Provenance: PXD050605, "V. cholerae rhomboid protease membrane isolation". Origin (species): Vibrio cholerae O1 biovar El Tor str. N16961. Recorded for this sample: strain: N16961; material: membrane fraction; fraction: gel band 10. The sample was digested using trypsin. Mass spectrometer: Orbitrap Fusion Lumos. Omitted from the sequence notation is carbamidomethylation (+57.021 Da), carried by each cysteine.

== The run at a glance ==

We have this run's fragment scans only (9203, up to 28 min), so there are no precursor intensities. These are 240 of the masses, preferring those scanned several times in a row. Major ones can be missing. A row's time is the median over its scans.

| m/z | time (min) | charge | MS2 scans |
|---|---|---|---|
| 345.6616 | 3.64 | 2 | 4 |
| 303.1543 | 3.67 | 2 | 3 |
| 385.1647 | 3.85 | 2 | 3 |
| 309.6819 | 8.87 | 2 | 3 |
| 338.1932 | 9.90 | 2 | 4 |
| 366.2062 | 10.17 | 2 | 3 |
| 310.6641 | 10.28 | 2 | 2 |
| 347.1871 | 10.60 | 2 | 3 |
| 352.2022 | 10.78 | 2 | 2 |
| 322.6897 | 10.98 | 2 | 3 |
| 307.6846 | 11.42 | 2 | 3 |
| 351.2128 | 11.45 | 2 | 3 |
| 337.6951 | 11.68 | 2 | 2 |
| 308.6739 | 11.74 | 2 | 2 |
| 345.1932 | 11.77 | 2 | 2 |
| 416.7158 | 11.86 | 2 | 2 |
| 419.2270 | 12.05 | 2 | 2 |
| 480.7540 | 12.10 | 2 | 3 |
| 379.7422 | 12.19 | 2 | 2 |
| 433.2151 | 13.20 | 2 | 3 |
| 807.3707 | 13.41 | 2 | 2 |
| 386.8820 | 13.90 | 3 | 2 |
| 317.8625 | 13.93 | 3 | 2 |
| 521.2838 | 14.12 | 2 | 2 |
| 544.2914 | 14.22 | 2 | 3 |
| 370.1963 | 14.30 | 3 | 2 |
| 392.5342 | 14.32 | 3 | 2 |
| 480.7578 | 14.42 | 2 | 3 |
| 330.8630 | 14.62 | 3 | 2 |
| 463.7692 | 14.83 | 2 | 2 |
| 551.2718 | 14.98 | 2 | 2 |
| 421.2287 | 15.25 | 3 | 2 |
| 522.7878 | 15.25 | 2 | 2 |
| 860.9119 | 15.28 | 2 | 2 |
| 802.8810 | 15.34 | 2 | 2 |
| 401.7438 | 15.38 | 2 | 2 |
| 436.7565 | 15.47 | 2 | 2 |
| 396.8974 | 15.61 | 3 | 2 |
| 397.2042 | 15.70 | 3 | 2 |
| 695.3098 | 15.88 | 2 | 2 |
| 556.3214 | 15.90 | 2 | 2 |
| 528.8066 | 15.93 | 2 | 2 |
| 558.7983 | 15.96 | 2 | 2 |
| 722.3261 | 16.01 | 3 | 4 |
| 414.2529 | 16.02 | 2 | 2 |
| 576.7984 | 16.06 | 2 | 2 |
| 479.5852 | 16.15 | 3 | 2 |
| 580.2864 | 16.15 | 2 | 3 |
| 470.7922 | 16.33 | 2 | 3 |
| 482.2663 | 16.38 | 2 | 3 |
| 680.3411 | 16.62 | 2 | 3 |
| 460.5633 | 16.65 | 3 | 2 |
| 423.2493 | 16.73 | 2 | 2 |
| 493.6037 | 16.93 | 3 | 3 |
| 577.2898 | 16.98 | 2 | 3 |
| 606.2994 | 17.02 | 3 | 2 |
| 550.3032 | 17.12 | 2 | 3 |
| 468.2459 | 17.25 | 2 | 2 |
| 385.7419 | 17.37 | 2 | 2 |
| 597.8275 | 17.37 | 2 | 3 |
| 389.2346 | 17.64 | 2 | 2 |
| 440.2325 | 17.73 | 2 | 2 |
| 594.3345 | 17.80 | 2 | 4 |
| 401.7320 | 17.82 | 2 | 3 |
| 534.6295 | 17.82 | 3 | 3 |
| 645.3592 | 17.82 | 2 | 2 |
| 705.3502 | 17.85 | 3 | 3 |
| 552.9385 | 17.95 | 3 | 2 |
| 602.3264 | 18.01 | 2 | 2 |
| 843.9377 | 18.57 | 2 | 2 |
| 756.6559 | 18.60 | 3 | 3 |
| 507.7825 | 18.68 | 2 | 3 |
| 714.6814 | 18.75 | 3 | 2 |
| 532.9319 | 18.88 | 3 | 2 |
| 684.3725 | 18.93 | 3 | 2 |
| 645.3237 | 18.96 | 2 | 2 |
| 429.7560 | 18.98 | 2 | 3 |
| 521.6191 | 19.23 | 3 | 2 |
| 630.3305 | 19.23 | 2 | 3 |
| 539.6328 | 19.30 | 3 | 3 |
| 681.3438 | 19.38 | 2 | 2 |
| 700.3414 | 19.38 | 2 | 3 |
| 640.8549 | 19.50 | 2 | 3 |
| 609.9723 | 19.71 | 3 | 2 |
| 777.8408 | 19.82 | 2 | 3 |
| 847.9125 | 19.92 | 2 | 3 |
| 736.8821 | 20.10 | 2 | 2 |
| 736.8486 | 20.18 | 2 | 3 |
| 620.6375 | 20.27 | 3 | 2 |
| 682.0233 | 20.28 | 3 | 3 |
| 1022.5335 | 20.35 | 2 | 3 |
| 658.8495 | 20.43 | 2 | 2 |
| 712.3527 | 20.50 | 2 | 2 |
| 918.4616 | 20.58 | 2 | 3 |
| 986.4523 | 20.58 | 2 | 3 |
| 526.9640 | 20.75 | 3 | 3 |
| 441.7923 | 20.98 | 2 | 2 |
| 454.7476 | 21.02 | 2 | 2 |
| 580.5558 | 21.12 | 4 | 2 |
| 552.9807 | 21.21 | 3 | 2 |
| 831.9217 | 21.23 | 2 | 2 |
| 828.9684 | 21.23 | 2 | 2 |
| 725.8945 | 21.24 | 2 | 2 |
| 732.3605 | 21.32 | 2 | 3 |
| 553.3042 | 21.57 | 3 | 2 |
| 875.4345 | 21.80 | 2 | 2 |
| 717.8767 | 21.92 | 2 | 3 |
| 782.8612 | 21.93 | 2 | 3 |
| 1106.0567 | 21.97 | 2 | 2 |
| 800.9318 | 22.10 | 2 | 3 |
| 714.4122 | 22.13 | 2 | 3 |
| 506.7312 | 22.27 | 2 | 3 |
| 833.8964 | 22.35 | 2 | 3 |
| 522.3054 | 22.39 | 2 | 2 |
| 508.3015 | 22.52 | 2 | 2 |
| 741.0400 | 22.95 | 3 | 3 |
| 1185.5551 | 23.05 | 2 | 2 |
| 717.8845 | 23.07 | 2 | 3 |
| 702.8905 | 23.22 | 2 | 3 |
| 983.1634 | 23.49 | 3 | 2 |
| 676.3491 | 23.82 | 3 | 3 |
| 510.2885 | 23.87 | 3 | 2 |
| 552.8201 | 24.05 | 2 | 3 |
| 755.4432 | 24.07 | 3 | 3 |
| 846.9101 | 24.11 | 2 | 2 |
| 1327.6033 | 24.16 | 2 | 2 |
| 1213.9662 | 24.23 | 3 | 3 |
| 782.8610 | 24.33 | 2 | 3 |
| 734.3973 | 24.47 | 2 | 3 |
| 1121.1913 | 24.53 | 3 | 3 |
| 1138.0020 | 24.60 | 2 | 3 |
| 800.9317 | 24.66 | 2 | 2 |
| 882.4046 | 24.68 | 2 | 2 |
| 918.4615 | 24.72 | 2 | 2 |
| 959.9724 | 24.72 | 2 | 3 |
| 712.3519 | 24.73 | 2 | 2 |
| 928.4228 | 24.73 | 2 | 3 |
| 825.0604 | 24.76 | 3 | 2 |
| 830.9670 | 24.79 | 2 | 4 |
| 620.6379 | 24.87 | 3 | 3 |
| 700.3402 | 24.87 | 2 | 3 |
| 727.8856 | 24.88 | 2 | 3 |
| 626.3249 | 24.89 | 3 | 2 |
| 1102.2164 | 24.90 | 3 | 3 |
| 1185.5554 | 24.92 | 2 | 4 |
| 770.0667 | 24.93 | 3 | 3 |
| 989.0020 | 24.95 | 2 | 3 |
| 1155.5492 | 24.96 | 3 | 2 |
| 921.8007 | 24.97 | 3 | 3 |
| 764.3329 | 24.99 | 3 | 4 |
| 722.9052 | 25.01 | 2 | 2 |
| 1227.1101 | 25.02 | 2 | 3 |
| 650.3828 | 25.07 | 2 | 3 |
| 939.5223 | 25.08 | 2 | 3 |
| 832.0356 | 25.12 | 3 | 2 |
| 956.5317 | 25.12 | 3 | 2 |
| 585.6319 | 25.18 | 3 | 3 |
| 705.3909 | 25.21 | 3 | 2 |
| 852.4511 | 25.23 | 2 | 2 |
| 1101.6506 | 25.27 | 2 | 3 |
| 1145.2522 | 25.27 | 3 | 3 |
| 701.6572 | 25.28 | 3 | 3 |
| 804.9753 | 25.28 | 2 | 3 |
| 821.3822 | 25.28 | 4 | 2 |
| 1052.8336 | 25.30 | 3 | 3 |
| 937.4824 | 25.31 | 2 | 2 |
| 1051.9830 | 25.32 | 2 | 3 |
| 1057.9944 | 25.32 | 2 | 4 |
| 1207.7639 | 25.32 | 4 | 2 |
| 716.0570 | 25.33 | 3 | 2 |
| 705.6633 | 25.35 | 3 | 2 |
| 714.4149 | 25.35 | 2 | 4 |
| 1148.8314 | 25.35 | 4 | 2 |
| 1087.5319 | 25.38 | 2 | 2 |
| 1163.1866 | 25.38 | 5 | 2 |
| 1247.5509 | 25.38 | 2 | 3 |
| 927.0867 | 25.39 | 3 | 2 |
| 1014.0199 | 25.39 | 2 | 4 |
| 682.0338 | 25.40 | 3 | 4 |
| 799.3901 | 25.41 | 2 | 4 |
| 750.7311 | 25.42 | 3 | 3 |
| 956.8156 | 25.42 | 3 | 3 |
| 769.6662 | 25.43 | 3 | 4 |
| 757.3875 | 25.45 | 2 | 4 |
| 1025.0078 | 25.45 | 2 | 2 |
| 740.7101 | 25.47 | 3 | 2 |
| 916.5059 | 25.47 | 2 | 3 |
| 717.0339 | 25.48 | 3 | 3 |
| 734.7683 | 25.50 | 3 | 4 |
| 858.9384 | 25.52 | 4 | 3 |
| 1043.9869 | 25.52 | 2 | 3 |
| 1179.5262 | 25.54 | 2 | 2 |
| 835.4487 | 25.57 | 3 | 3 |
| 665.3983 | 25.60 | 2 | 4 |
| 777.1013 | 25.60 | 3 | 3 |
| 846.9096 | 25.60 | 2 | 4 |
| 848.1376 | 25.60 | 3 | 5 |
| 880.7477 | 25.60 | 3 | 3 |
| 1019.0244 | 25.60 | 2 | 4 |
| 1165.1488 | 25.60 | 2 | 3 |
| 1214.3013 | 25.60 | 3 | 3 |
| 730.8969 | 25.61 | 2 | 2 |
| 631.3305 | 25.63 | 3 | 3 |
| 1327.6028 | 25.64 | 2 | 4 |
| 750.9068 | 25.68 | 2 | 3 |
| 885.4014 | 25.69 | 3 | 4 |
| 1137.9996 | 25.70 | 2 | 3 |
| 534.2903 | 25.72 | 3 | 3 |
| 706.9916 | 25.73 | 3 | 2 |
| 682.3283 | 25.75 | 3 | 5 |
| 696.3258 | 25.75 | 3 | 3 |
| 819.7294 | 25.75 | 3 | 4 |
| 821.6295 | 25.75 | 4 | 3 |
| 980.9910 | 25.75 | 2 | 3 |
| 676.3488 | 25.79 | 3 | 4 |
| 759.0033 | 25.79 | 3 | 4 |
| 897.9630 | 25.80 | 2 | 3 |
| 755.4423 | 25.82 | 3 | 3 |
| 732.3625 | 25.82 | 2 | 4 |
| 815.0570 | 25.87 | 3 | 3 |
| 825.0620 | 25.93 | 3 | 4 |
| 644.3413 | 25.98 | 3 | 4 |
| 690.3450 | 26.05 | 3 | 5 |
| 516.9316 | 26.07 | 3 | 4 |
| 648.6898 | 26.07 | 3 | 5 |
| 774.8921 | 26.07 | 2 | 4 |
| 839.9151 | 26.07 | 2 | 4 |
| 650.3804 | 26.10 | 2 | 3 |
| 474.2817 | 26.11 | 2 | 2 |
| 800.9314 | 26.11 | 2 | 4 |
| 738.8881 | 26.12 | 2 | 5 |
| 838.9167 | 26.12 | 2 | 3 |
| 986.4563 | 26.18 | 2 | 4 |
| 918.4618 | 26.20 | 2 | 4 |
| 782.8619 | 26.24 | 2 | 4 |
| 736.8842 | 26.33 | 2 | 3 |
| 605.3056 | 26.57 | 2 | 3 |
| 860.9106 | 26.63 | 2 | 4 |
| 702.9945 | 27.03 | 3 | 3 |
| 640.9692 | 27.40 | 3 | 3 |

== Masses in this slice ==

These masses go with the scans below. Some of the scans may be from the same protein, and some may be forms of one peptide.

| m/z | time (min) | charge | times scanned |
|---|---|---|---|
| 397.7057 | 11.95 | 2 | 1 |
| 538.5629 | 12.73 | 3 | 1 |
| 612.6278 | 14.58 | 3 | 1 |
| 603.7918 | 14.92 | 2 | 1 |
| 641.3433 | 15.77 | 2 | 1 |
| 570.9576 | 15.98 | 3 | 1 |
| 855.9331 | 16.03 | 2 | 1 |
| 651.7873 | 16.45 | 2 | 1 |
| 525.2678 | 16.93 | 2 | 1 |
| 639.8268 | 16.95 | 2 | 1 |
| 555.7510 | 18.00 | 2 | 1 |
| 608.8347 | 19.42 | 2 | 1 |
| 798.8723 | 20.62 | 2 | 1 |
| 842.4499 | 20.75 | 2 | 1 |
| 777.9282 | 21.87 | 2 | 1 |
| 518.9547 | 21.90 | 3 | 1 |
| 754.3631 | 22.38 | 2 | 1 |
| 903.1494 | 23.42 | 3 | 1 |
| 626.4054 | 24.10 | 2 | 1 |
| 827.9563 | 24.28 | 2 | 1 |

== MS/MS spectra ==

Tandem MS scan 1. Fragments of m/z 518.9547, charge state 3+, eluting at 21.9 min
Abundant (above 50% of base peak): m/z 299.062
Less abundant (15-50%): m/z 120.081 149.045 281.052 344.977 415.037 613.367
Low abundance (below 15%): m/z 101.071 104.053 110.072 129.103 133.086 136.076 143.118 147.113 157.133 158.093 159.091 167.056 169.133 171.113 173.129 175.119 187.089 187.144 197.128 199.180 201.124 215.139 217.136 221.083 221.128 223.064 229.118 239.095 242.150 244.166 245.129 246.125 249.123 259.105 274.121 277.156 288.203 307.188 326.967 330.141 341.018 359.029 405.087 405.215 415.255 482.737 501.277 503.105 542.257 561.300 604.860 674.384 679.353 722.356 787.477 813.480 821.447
Fragment ions:
175.119  y1
288.203  y2
613.367  y5
307.188  y5^2+
813.480  y7
542.257  b6
158.093  y1-NH3
604.860  y12-H2O^2+
101.071  a1
Proposed peptide: QEAAAAISSLPVELR (0.90)

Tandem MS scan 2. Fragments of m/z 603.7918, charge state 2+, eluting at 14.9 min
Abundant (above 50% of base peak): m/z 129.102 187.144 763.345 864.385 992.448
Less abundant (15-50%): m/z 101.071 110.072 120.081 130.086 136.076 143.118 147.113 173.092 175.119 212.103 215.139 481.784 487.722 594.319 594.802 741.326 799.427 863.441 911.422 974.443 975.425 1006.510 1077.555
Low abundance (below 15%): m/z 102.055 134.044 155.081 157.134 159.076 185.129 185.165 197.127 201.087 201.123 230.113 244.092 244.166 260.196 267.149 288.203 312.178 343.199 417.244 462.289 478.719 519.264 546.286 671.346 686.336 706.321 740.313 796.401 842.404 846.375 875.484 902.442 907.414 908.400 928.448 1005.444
Fragment ions:
175.119  y1
288.203  y2
417.244  y3
546.286  y4
706.321  y5
763.345  y6
864.385  y7
992.448  y8
215.139  b2
343.199  b3
846.375  y7-H2O
974.443  y8-H2O
975.425  y8-NH3
487.722  y8-H2O^2+
197.127  b2-H2O
187.144  a2
159.076  int. TG
212.103  int. QT-H2O
230.113  int. QT
101.071  immonium Q
102.055  immonium E
Proposed peptide: TLQTGCEELR (0.99)

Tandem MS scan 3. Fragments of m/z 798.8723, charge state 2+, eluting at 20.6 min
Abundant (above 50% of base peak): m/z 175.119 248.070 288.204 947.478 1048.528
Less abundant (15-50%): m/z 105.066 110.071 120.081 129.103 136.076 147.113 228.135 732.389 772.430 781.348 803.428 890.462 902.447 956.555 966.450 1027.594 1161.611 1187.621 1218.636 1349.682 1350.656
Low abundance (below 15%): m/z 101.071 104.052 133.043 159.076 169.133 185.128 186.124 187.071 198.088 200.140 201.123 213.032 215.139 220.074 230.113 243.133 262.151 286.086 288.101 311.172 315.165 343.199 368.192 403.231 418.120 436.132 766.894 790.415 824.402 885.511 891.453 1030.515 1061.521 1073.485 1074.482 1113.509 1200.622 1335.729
Fragment ions:
175.119  y1
288.204  y2
403.231  y3
732.389  y6
803.428  y7
890.462  y8
947.478  y9
1048.528  y10
1161.611  y11
1218.636  y12
1349.682  y13
248.070  b2
436.132  b4
1030.515  y10-H2O
1200.622  y12-H2O
418.120  b4-H2O
220.074  a2
159.076  int. TG
201.123  int. TV
215.139  int. LT
104.052  immonium M
133.043  immonium C(cam)
Proposed peptide: SCMGLTGSATVEDLR (0.99)

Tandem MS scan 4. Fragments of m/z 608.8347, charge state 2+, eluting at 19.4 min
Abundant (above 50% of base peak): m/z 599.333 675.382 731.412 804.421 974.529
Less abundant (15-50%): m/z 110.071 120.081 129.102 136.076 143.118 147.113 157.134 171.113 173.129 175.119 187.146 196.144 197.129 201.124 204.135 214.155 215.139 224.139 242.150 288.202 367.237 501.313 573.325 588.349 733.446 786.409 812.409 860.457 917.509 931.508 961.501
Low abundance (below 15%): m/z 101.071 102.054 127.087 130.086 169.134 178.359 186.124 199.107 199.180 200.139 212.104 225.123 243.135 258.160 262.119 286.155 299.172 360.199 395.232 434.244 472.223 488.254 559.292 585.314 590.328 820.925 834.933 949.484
Fragment ions:
175.119  y1
288.202  y2
501.313  y5
588.349  y6
675.382  y7
804.421  y8
917.509  y9
974.529  y10
242.150  b2
299.172  b3
786.409  y8-H2O
224.139  b2-H2O
225.123  b2-NH3
395.232  b4-NH3
101.071  a1
214.155  a2
599.333  precursor-H2O^2+
143.118  int. LG-CO
171.113  int. LG
215.139  int. LE-CO
243.135  int. LE
102.054  immonium E
Proposed peptide: QLGLESSGGVLR isolated at M+1 (0.90)

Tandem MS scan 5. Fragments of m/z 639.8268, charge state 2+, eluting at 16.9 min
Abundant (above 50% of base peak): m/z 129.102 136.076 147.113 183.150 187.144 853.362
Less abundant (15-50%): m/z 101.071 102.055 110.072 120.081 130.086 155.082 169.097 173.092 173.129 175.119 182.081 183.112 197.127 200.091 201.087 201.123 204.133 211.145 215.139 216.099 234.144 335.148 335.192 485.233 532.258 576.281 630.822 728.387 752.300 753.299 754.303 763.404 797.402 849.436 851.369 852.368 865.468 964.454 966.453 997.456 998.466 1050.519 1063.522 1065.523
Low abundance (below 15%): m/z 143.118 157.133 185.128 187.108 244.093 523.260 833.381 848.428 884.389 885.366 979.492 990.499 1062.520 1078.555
Fragment ions:
147.113  y1
234.144  y2
335.192  y3
728.387  y6
865.468  y7
979.492  y8
1078.555  y9
201.087  b2
797.402  b7
523.260  b9^2+
129.102  y1-H2O
130.086  y1-NH3
848.428  y7-NH3
173.092  a2
630.822  precursor-H2O^2+
102.055  immonium E
110.072  immonium H
120.081  immonium F
Proposed peptide: AEVNHFVFTSK (0.99)

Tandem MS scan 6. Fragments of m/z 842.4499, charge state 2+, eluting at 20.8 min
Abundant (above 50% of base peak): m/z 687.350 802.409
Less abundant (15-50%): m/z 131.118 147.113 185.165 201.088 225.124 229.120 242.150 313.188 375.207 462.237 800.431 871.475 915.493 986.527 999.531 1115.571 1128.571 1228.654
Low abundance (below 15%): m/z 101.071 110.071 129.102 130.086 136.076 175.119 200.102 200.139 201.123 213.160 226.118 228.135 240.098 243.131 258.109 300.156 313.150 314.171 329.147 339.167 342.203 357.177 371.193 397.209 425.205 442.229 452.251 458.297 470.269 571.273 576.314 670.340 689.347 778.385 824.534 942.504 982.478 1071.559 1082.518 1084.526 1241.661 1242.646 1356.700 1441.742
Fragment ions:
175.119  y1
576.314  y5
802.409  y7
915.493  y8
986.527  y9
1115.571  y10
1228.654  y11
1356.700  y12
229.120  b2
687.350  y6-H2O
670.340  y12-NH3^2+
201.123  a2
314.171  int. LEA
339.167  int. EVQ-H2O
357.177  int. EVQ
371.193  int. QLE
101.071  immonium Q
Proposed peptide: VEVQLEALPEQSSVR (0.99)
Likely interfering peptide: LQAELEGAALPQSPMK (2+, m/z 841.94): y1 147.113, b2 242.150, b3 313.188, y3 375.207, b4 442.229, y4 462.237, y7 800.431, y8 871.475, y9 942.504, y10 999.531, y11 1128.571, y12 1241.661, y14 1441.742

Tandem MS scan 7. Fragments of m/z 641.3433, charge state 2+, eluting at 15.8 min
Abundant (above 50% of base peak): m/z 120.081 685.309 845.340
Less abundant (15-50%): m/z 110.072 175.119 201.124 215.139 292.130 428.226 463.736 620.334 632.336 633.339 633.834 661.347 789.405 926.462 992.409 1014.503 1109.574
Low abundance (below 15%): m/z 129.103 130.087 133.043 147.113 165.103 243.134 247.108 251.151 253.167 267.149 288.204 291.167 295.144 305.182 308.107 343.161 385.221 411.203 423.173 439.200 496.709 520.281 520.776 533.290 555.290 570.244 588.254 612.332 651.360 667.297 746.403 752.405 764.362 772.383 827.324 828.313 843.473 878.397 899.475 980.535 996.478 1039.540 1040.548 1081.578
Fragment ions:
175.119  y1
288.204  y2
533.290  y5
267.149  y5^2+
661.347  y6
789.405  y7
926.462  y8
463.736  y8^2+
1039.540  y9
520.281  y9^2+
243.134  b2
385.221  y4-NH3
772.383  y7-NH3
215.139  a2
632.336  precursor-H2O^2+
110.072  immonium H
1040.548  y9 isotope
Proposed peptide: EIIHQQMGGLR (0.99)
Likely interfering peptide: SGFFCPCHGSK (2+, m/z 642.27): y1 147.113, y3 291.167, b3 292.130, y4 428.226, b4 439.200, y5 588.254, y6 685.309, y7 845.340, y8 992.409

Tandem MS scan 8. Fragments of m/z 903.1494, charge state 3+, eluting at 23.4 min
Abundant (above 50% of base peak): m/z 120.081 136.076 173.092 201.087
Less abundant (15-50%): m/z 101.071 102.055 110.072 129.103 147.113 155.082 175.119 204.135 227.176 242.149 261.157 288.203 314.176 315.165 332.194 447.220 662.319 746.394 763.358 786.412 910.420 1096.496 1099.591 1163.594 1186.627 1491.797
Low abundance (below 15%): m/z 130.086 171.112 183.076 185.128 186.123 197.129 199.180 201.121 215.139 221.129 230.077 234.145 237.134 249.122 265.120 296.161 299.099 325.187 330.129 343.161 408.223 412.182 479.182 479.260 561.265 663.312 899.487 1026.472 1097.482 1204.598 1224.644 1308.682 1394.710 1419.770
Fragment ions:
175.119  y1
288.203  y2
786.412  y7
899.487  y8
1099.591  y10
1186.627  y11
1491.797  y14
746.394  y14^2+
201.087  b2
314.176  b3
183.076  b2-H2O
296.161  b3-H2O
102.055  a1
173.092  a2
185.128  int. AL
197.129  int. VP
199.180  int. LL-CO
201.121  int. TV
215.139  int. LT
221.129  int. TF-CO
227.176  int. LL
249.122  int. TF
325.187  int. LPN
330.129  int. DDV
110.072  immonium H
120.081  immonium F
Proposed peptide: EALTFDDVLLVPAHSTVLPNTADLR (0.90)

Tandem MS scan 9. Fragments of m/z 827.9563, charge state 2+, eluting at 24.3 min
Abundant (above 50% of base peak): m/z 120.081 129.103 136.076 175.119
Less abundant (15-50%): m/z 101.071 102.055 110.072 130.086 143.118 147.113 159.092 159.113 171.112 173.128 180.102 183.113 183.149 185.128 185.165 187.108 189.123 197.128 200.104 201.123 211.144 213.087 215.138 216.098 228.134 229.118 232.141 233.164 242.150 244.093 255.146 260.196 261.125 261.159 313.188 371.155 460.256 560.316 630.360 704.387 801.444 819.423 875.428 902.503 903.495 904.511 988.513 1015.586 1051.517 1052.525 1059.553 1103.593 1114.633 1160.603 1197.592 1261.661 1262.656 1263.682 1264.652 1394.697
Fragment ions:
175.119  y1
801.444  y7
902.503  y8
1015.586  y9
1114.633  y10
171.112  b2
143.118  a2
102.055  immonium E
Proposed peptide: GLPDSAVITVLLEGDR (0.90)

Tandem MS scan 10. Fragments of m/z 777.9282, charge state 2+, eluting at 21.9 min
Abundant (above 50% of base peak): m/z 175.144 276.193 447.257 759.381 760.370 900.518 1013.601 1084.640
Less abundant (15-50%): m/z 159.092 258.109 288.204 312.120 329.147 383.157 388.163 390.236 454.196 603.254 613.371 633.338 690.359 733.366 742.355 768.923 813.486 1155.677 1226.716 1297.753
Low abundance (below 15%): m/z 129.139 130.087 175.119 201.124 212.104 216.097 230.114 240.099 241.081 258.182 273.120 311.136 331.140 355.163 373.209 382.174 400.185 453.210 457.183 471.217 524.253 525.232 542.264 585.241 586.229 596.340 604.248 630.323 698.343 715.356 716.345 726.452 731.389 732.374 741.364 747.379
Same neutral mass as scan 1, at another charge and at about the same time. Shared peaks include scan 1's b6, y1, y2, y5 and y7.
Fragment ions:
175.119  y1
288.204  y2
613.371  y5
726.452  y6
813.486  y7
900.518  y8
1013.601  y9
1084.640  y10
1155.677  y11
1226.716  y12
1297.753  y13
258.109  b2
329.147  b3
400.185  b4
471.217  b5
542.264  b6
596.340  y5-NH3
240.099  b2-H2O
241.081  b2-NH3
311.136  b3-H2O
312.120  b3-NH3
382.174  b4-H2O
383.157  b4-NH3
453.210  b5-H2O
454.196  b5-NH3
524.253  b6-H2O
525.232  b6-NH3
230.114  a2
768.923  precursor-H2O^2+
201.124  int. IS
Proposed peptide: QEAAAAISSLPVELR (0.99)

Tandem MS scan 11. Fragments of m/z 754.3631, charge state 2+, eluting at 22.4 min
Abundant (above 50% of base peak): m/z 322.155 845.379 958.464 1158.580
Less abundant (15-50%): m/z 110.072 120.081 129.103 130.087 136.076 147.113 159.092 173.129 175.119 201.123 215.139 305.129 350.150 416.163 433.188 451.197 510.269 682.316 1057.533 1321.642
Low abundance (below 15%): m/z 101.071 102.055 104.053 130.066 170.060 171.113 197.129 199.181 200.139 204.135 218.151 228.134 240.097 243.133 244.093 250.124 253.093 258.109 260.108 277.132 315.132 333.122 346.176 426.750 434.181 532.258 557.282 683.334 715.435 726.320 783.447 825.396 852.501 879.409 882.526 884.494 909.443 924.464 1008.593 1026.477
Fragment ions:
175.119  y1
510.269  y4
682.316  y6
845.379  y7
958.464  y8
1057.533  y9
1158.580  y10
1321.642  y11
350.150  b2
451.197  b3
433.188  b3-H2O
532.258  b4-H2O
322.155  a2
173.129  int. TV-CO
201.123  int. TV
136.076  immonium Y
159.092  immonium W
Proposed peptide: WYTVLYGDYATR (0.99)

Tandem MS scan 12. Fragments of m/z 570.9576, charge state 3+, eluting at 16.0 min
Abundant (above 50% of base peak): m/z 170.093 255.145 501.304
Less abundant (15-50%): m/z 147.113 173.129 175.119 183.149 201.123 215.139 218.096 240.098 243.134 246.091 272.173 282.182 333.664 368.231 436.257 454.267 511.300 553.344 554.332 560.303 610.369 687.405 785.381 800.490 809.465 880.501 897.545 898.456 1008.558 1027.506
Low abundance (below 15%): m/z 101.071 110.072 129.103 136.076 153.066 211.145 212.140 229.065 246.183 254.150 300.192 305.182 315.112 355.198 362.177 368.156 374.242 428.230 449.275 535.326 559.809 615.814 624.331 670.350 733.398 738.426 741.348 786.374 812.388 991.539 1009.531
Fragment ions:
147.113  y1
246.183  y2
374.242  y3
511.300  y4
610.369  y5
738.426  y6
809.465  y7
880.501  y8
1008.558  y9
733.398  y13^2+
246.091  b2
129.103  y1-H2O
991.539  y9-NH3
560.303  y10-NH3^2+
624.331  y11-H2O^2+
229.065  b2-NH3
315.112  b3-H2O
218.096  a2
101.071  immonium Q
110.072  immonium H
Proposed peptide: NMSIEQQAAQVHQVK (0.99)

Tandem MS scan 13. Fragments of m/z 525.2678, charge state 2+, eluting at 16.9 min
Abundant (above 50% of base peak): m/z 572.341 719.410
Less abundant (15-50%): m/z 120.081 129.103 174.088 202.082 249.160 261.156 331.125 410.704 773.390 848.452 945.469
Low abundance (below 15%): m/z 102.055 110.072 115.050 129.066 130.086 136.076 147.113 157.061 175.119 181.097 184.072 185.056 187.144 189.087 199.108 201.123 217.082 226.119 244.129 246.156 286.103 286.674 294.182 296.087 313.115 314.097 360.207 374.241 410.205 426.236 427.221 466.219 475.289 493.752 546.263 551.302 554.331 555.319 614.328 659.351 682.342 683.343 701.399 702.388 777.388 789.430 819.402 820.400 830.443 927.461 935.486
Fragment ions:
147.113  y1
261.156  y2
374.241  y3
475.289  y4
572.341  y5
286.674  y5^2+
719.410  y6
360.207  y6^2+
848.452  y7
935.486  y8
202.082  b2
331.125  b3
129.103  y1-H2O
130.086  y1-NH3
244.129  y2-NH3
554.331  y5-H2O
555.319  y5-NH3
701.399  y6-H2O
702.388  y6-NH3
830.443  y7-H2O
184.072  b2-H2O
185.056  b2-NH3
313.115  b3-H2O
314.097  b3-NH3
174.088  a2
181.097  int. PT-H2O
189.087  int. SE-CO
199.108  int. PT
217.082  int. SE
426.236  int. PTLN
102.055  immonium E
120.081  immonium F
Proposed peptide: NSEFPTLNK (0.99)

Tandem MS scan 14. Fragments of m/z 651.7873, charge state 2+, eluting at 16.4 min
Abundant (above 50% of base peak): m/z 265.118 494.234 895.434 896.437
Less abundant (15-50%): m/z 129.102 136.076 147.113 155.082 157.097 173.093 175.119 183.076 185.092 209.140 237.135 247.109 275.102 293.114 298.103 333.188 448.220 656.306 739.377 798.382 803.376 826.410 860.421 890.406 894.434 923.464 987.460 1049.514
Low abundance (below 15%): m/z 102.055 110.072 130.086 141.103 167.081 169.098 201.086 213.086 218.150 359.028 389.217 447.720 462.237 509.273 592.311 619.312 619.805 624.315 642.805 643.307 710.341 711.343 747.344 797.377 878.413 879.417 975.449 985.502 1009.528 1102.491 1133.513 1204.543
Fragment ions:
147.113  y1
218.150  y2
509.273  y4
656.306  y5
803.376  y6
890.406  y7
987.460  y8
494.234  y8^2+
1102.491  y9
201.086  b2
129.102  y1-H2O
130.086  y1-NH3
592.311  y5-CH4SO
739.377  y6-CH4SO
826.410  y7-CH4SO
923.464  y8-CH4SO
462.237  y8-CH4SO^2+
183.076  b2-H2O
298.103  b3-H2O
102.055  a1
173.093  a2
136.076  immonium Y
Proposed peptide: EADPSFM[Oxidation]QYAK (0.99)

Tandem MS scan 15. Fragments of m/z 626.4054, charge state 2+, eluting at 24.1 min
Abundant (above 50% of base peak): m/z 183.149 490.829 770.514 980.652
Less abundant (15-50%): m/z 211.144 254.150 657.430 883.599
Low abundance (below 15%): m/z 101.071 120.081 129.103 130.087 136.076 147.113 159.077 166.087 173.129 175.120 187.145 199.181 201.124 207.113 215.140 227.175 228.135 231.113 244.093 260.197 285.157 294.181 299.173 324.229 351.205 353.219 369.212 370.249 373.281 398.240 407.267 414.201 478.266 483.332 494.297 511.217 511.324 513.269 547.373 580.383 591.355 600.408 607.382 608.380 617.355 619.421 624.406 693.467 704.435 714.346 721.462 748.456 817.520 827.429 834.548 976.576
Fragment ions:
147.113  y1
260.197  y2
373.281  y3
600.408  y5
657.430  y6
770.514  y7
883.599  y8
980.652  y9
490.829  y9^2+
547.373  y10^2+
159.077  b2
369.212  b4
129.103  y1-H2O
130.087  y1-NH3
254.150  b3-H2O
351.205  b4-H2O
173.129  int. SL-CO
183.149  int. LP-CO
199.181  int. IL-CO
201.124  int. SL
211.144  int. LP
227.175  int. IL
228.135  int. NL
285.157  int. LGN
324.229  int. LPI
398.240  int. ILGN
608.380  int. PILGNL
Proposed peptide: ASLPILGNLLLK (0.99)
Likely interfering peptide: QFDIEVIIFK (2+, m/z 626.35): y2 294.181, y3 407.267, y5 619.421, y6 748.456, y8 976.576

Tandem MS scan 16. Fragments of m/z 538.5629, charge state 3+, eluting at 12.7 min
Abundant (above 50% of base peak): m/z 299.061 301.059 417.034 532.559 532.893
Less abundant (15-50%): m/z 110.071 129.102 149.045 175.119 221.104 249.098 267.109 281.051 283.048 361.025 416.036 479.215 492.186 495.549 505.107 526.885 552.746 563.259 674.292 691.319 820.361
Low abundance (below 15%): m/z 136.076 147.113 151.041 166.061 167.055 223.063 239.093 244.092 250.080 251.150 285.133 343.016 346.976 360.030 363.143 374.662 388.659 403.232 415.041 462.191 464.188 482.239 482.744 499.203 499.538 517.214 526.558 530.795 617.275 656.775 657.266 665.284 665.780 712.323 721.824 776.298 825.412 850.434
Fragment ions:
175.119  y1
403.232  y3
563.259  y4
691.319  y5
820.361  y6
479.215  y7^2+
552.746  y8^2+
617.275  y9^2+
674.292  y10^2+
495.549  y11^3+
267.109  b2
657.266  b5
462.191  b7^2+
665.284  y10-H2O^2+
665.780  y10-NH3^2+
249.098  b2-H2O
363.143  b3-H2O
492.186  b4-H2O
776.298  b6-H2O
388.659  b6-H2O^2+
517.214  b8-H2O^2+
532.559  precursor-H2O^3+
532.893  precursor-NH3^3+
244.092  int. NE
285.133  int. FH
110.071  immonium H
Proposed peptide: EHNEFHEQCVER (0.99)

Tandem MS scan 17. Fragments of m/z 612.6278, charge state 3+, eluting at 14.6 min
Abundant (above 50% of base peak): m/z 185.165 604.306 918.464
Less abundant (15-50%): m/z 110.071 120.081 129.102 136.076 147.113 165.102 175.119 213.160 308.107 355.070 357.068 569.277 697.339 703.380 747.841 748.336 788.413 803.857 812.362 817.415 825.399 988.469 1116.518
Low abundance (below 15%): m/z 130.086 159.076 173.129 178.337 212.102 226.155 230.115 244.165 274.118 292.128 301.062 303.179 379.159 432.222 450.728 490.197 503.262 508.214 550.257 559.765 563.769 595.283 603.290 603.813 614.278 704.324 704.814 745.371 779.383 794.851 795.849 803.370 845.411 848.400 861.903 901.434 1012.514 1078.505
Fragment ions:
175.119  y1
303.179  y2
432.222  y3
569.277  y4
697.339  y5
825.399  y6
988.469  y7
1116.518  y8
704.324  y10^2+
747.841  y11^2+
812.362  y12^2+
861.903  y13^2+
213.160  b2
550.257  y8-NH3^2+
614.278  y9-NH3^2+
803.857  y12-NH3^2+
185.165  a2
379.159  int. SYQ
110.071  immonium H
136.076  immonium Y
748.336  y11^2+ isotope
Proposed peptide: LVESYQQYQQHEQR (0.99)

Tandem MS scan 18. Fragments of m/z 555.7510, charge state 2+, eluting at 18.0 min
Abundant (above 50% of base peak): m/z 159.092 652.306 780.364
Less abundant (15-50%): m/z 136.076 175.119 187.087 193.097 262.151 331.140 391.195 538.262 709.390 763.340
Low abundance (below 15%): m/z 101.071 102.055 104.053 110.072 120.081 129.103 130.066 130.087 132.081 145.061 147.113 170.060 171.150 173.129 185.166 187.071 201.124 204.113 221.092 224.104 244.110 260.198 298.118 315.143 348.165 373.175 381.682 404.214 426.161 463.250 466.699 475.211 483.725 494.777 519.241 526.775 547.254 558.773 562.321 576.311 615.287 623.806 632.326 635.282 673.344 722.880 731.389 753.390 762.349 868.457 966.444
Fragment ions:
175.119  y1
262.151  y2
391.195  y3
538.262  y4
652.306  y5
780.364  y6
966.444  y7
483.725  y7^2+
145.061  b2
331.140  b3
635.282  y5-NH3
762.349  y6-H2O
763.340  y6-NH3
381.682  y6-H2O^2+
475.211  y7-NH3^2+
244.110  int. GW
315.143  int. WQ
101.071  immonium Q
102.055  immonium E
120.081  immonium F
159.092  immonium W
Proposed peptide: SGWQNFESR (0.99)

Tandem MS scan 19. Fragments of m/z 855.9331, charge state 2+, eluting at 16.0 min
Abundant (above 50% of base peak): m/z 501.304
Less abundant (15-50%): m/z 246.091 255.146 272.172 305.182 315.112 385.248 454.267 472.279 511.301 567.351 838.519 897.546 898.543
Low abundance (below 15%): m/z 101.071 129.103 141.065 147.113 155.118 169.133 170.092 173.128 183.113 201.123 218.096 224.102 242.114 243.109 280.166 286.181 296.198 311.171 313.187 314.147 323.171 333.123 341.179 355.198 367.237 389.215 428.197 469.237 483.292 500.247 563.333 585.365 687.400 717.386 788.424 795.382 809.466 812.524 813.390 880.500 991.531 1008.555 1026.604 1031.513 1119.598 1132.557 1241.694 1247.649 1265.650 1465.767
Same neutral mass as scan 12, in a different charge state and at about the same time. Recurring here: that scan's b2, y1, y4, y7, y8 and y9.
Fragment ions:
147.113  y1
511.301  y4
809.466  y7
880.500  y8
1008.555  y9
1265.650  y11
1465.767  y13
246.091  b2
333.123  b3
129.103  y1-H2O
991.531  y9-NH3
1119.598  y10-NH3
1247.649  y11-H2O
315.112  b3-H2O
428.197  b4-H2O
218.096  a2
101.071  immonium Q
Proposed peptide: NMSIEQQAAQVHQVK (0.99)

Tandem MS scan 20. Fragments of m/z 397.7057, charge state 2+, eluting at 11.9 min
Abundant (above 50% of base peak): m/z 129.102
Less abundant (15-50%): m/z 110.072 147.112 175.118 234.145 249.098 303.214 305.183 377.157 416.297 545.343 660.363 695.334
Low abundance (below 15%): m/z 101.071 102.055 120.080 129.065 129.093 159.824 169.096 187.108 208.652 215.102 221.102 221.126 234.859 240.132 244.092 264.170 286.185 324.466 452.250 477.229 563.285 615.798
Fragment ions:
147.112  y1
234.145  y2
305.183  y3
452.250  y4
695.334  y6
215.102  b2
129.102  y1-H2O
563.285  y5-NH3
187.108  a2
101.071  immonium Q
120.080  immonium F
Proposed peptide: VDQFASK (0.99)

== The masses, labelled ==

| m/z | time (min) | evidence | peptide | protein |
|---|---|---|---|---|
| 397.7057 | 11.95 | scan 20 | VDQFASK | DamX-related protein (Q9KM16) |
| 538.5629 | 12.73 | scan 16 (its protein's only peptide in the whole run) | EHNEFHEQCVER | queF (rests on one peptide) |
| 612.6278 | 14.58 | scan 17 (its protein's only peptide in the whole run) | LVESYQQYQQHEQR | NifS-related protein (Q9KSS2) (rests on one peptide) |
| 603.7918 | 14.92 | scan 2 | TLQTGCEELR | dnaN |
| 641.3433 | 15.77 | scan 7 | EIIHQQMGGLR | guaB |
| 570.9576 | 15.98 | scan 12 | NMSIEQQAAQVHQVK | guaB |
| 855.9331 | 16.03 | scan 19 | NMSIEQQAAQVHQVK | guaB |
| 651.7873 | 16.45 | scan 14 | EADPSFM[Oxidation]QYAK | Uncharacterized protein (Q9KKY4) |
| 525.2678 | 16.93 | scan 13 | NSEFPTLNK | DamX-related protein (Q9KM16) |
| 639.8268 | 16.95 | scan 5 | AEVNHFVFTSK | dnaN |
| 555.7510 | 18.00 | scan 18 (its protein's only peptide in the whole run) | SGWQNFESR | MSHA biogenesis protein MshJ (H9L4P3) (rests on one peptide) |
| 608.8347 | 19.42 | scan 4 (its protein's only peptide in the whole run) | QLGLESSGGVLR isolated at M+1 | NifS-related protein (Q9KSS2) (rests on one peptide) |
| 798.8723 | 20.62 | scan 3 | SCMGLTGSATVEDLR | guaB |
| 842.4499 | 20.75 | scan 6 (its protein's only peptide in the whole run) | VEVQLEALPEQSSVR | moaC (rests on one peptide) |
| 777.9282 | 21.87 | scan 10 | QEAAAAISSLPVELR | DamX-related protein (Q9KM16) |
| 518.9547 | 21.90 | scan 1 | QEAAAAISSLPVELR | DamX-related protein (Q9KM16) |
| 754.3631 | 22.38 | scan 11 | WYTVLYGDYATR | DamX-related protein (Q9KM16) |
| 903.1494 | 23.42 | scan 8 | EALTFDDVLLVPAHSTVLPNTADLR | guaB |
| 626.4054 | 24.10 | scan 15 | ASLPILGNLLLK | dnaN |
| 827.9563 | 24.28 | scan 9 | GLPDSAVITVLLEGDR | dnaN |

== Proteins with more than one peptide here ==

- Scans 1, 10, 11, 13 and 20: 4 peptides of DamX-related protein (VC_A0573, Q9KM16). These scans cover residues 119-125, 145-171 and 185-193 of its 195 residues.
- Scans 2, 5, 9 and 15: 4 peptides of Beta sliding clamp (dnaN, Q9KVX5). These scans cover residues 25-36, 81-96, 225-235 and 255-264 of its 366 residues.
- Scans 3, 7, 8, 12 and 19: 4 peptides of Inosine-5'-monophosphate dehydrogenase (guaB, Q9KTW3). These scans cover residues 9-33, 75-89 and 431-456 of its 489 residues.
- Scans 4 and 17: 2 peptides of NifS-related protein (VC_1184, Q9KSS2). These scans cover residues 297-310 and 378-389 of its 416 residues.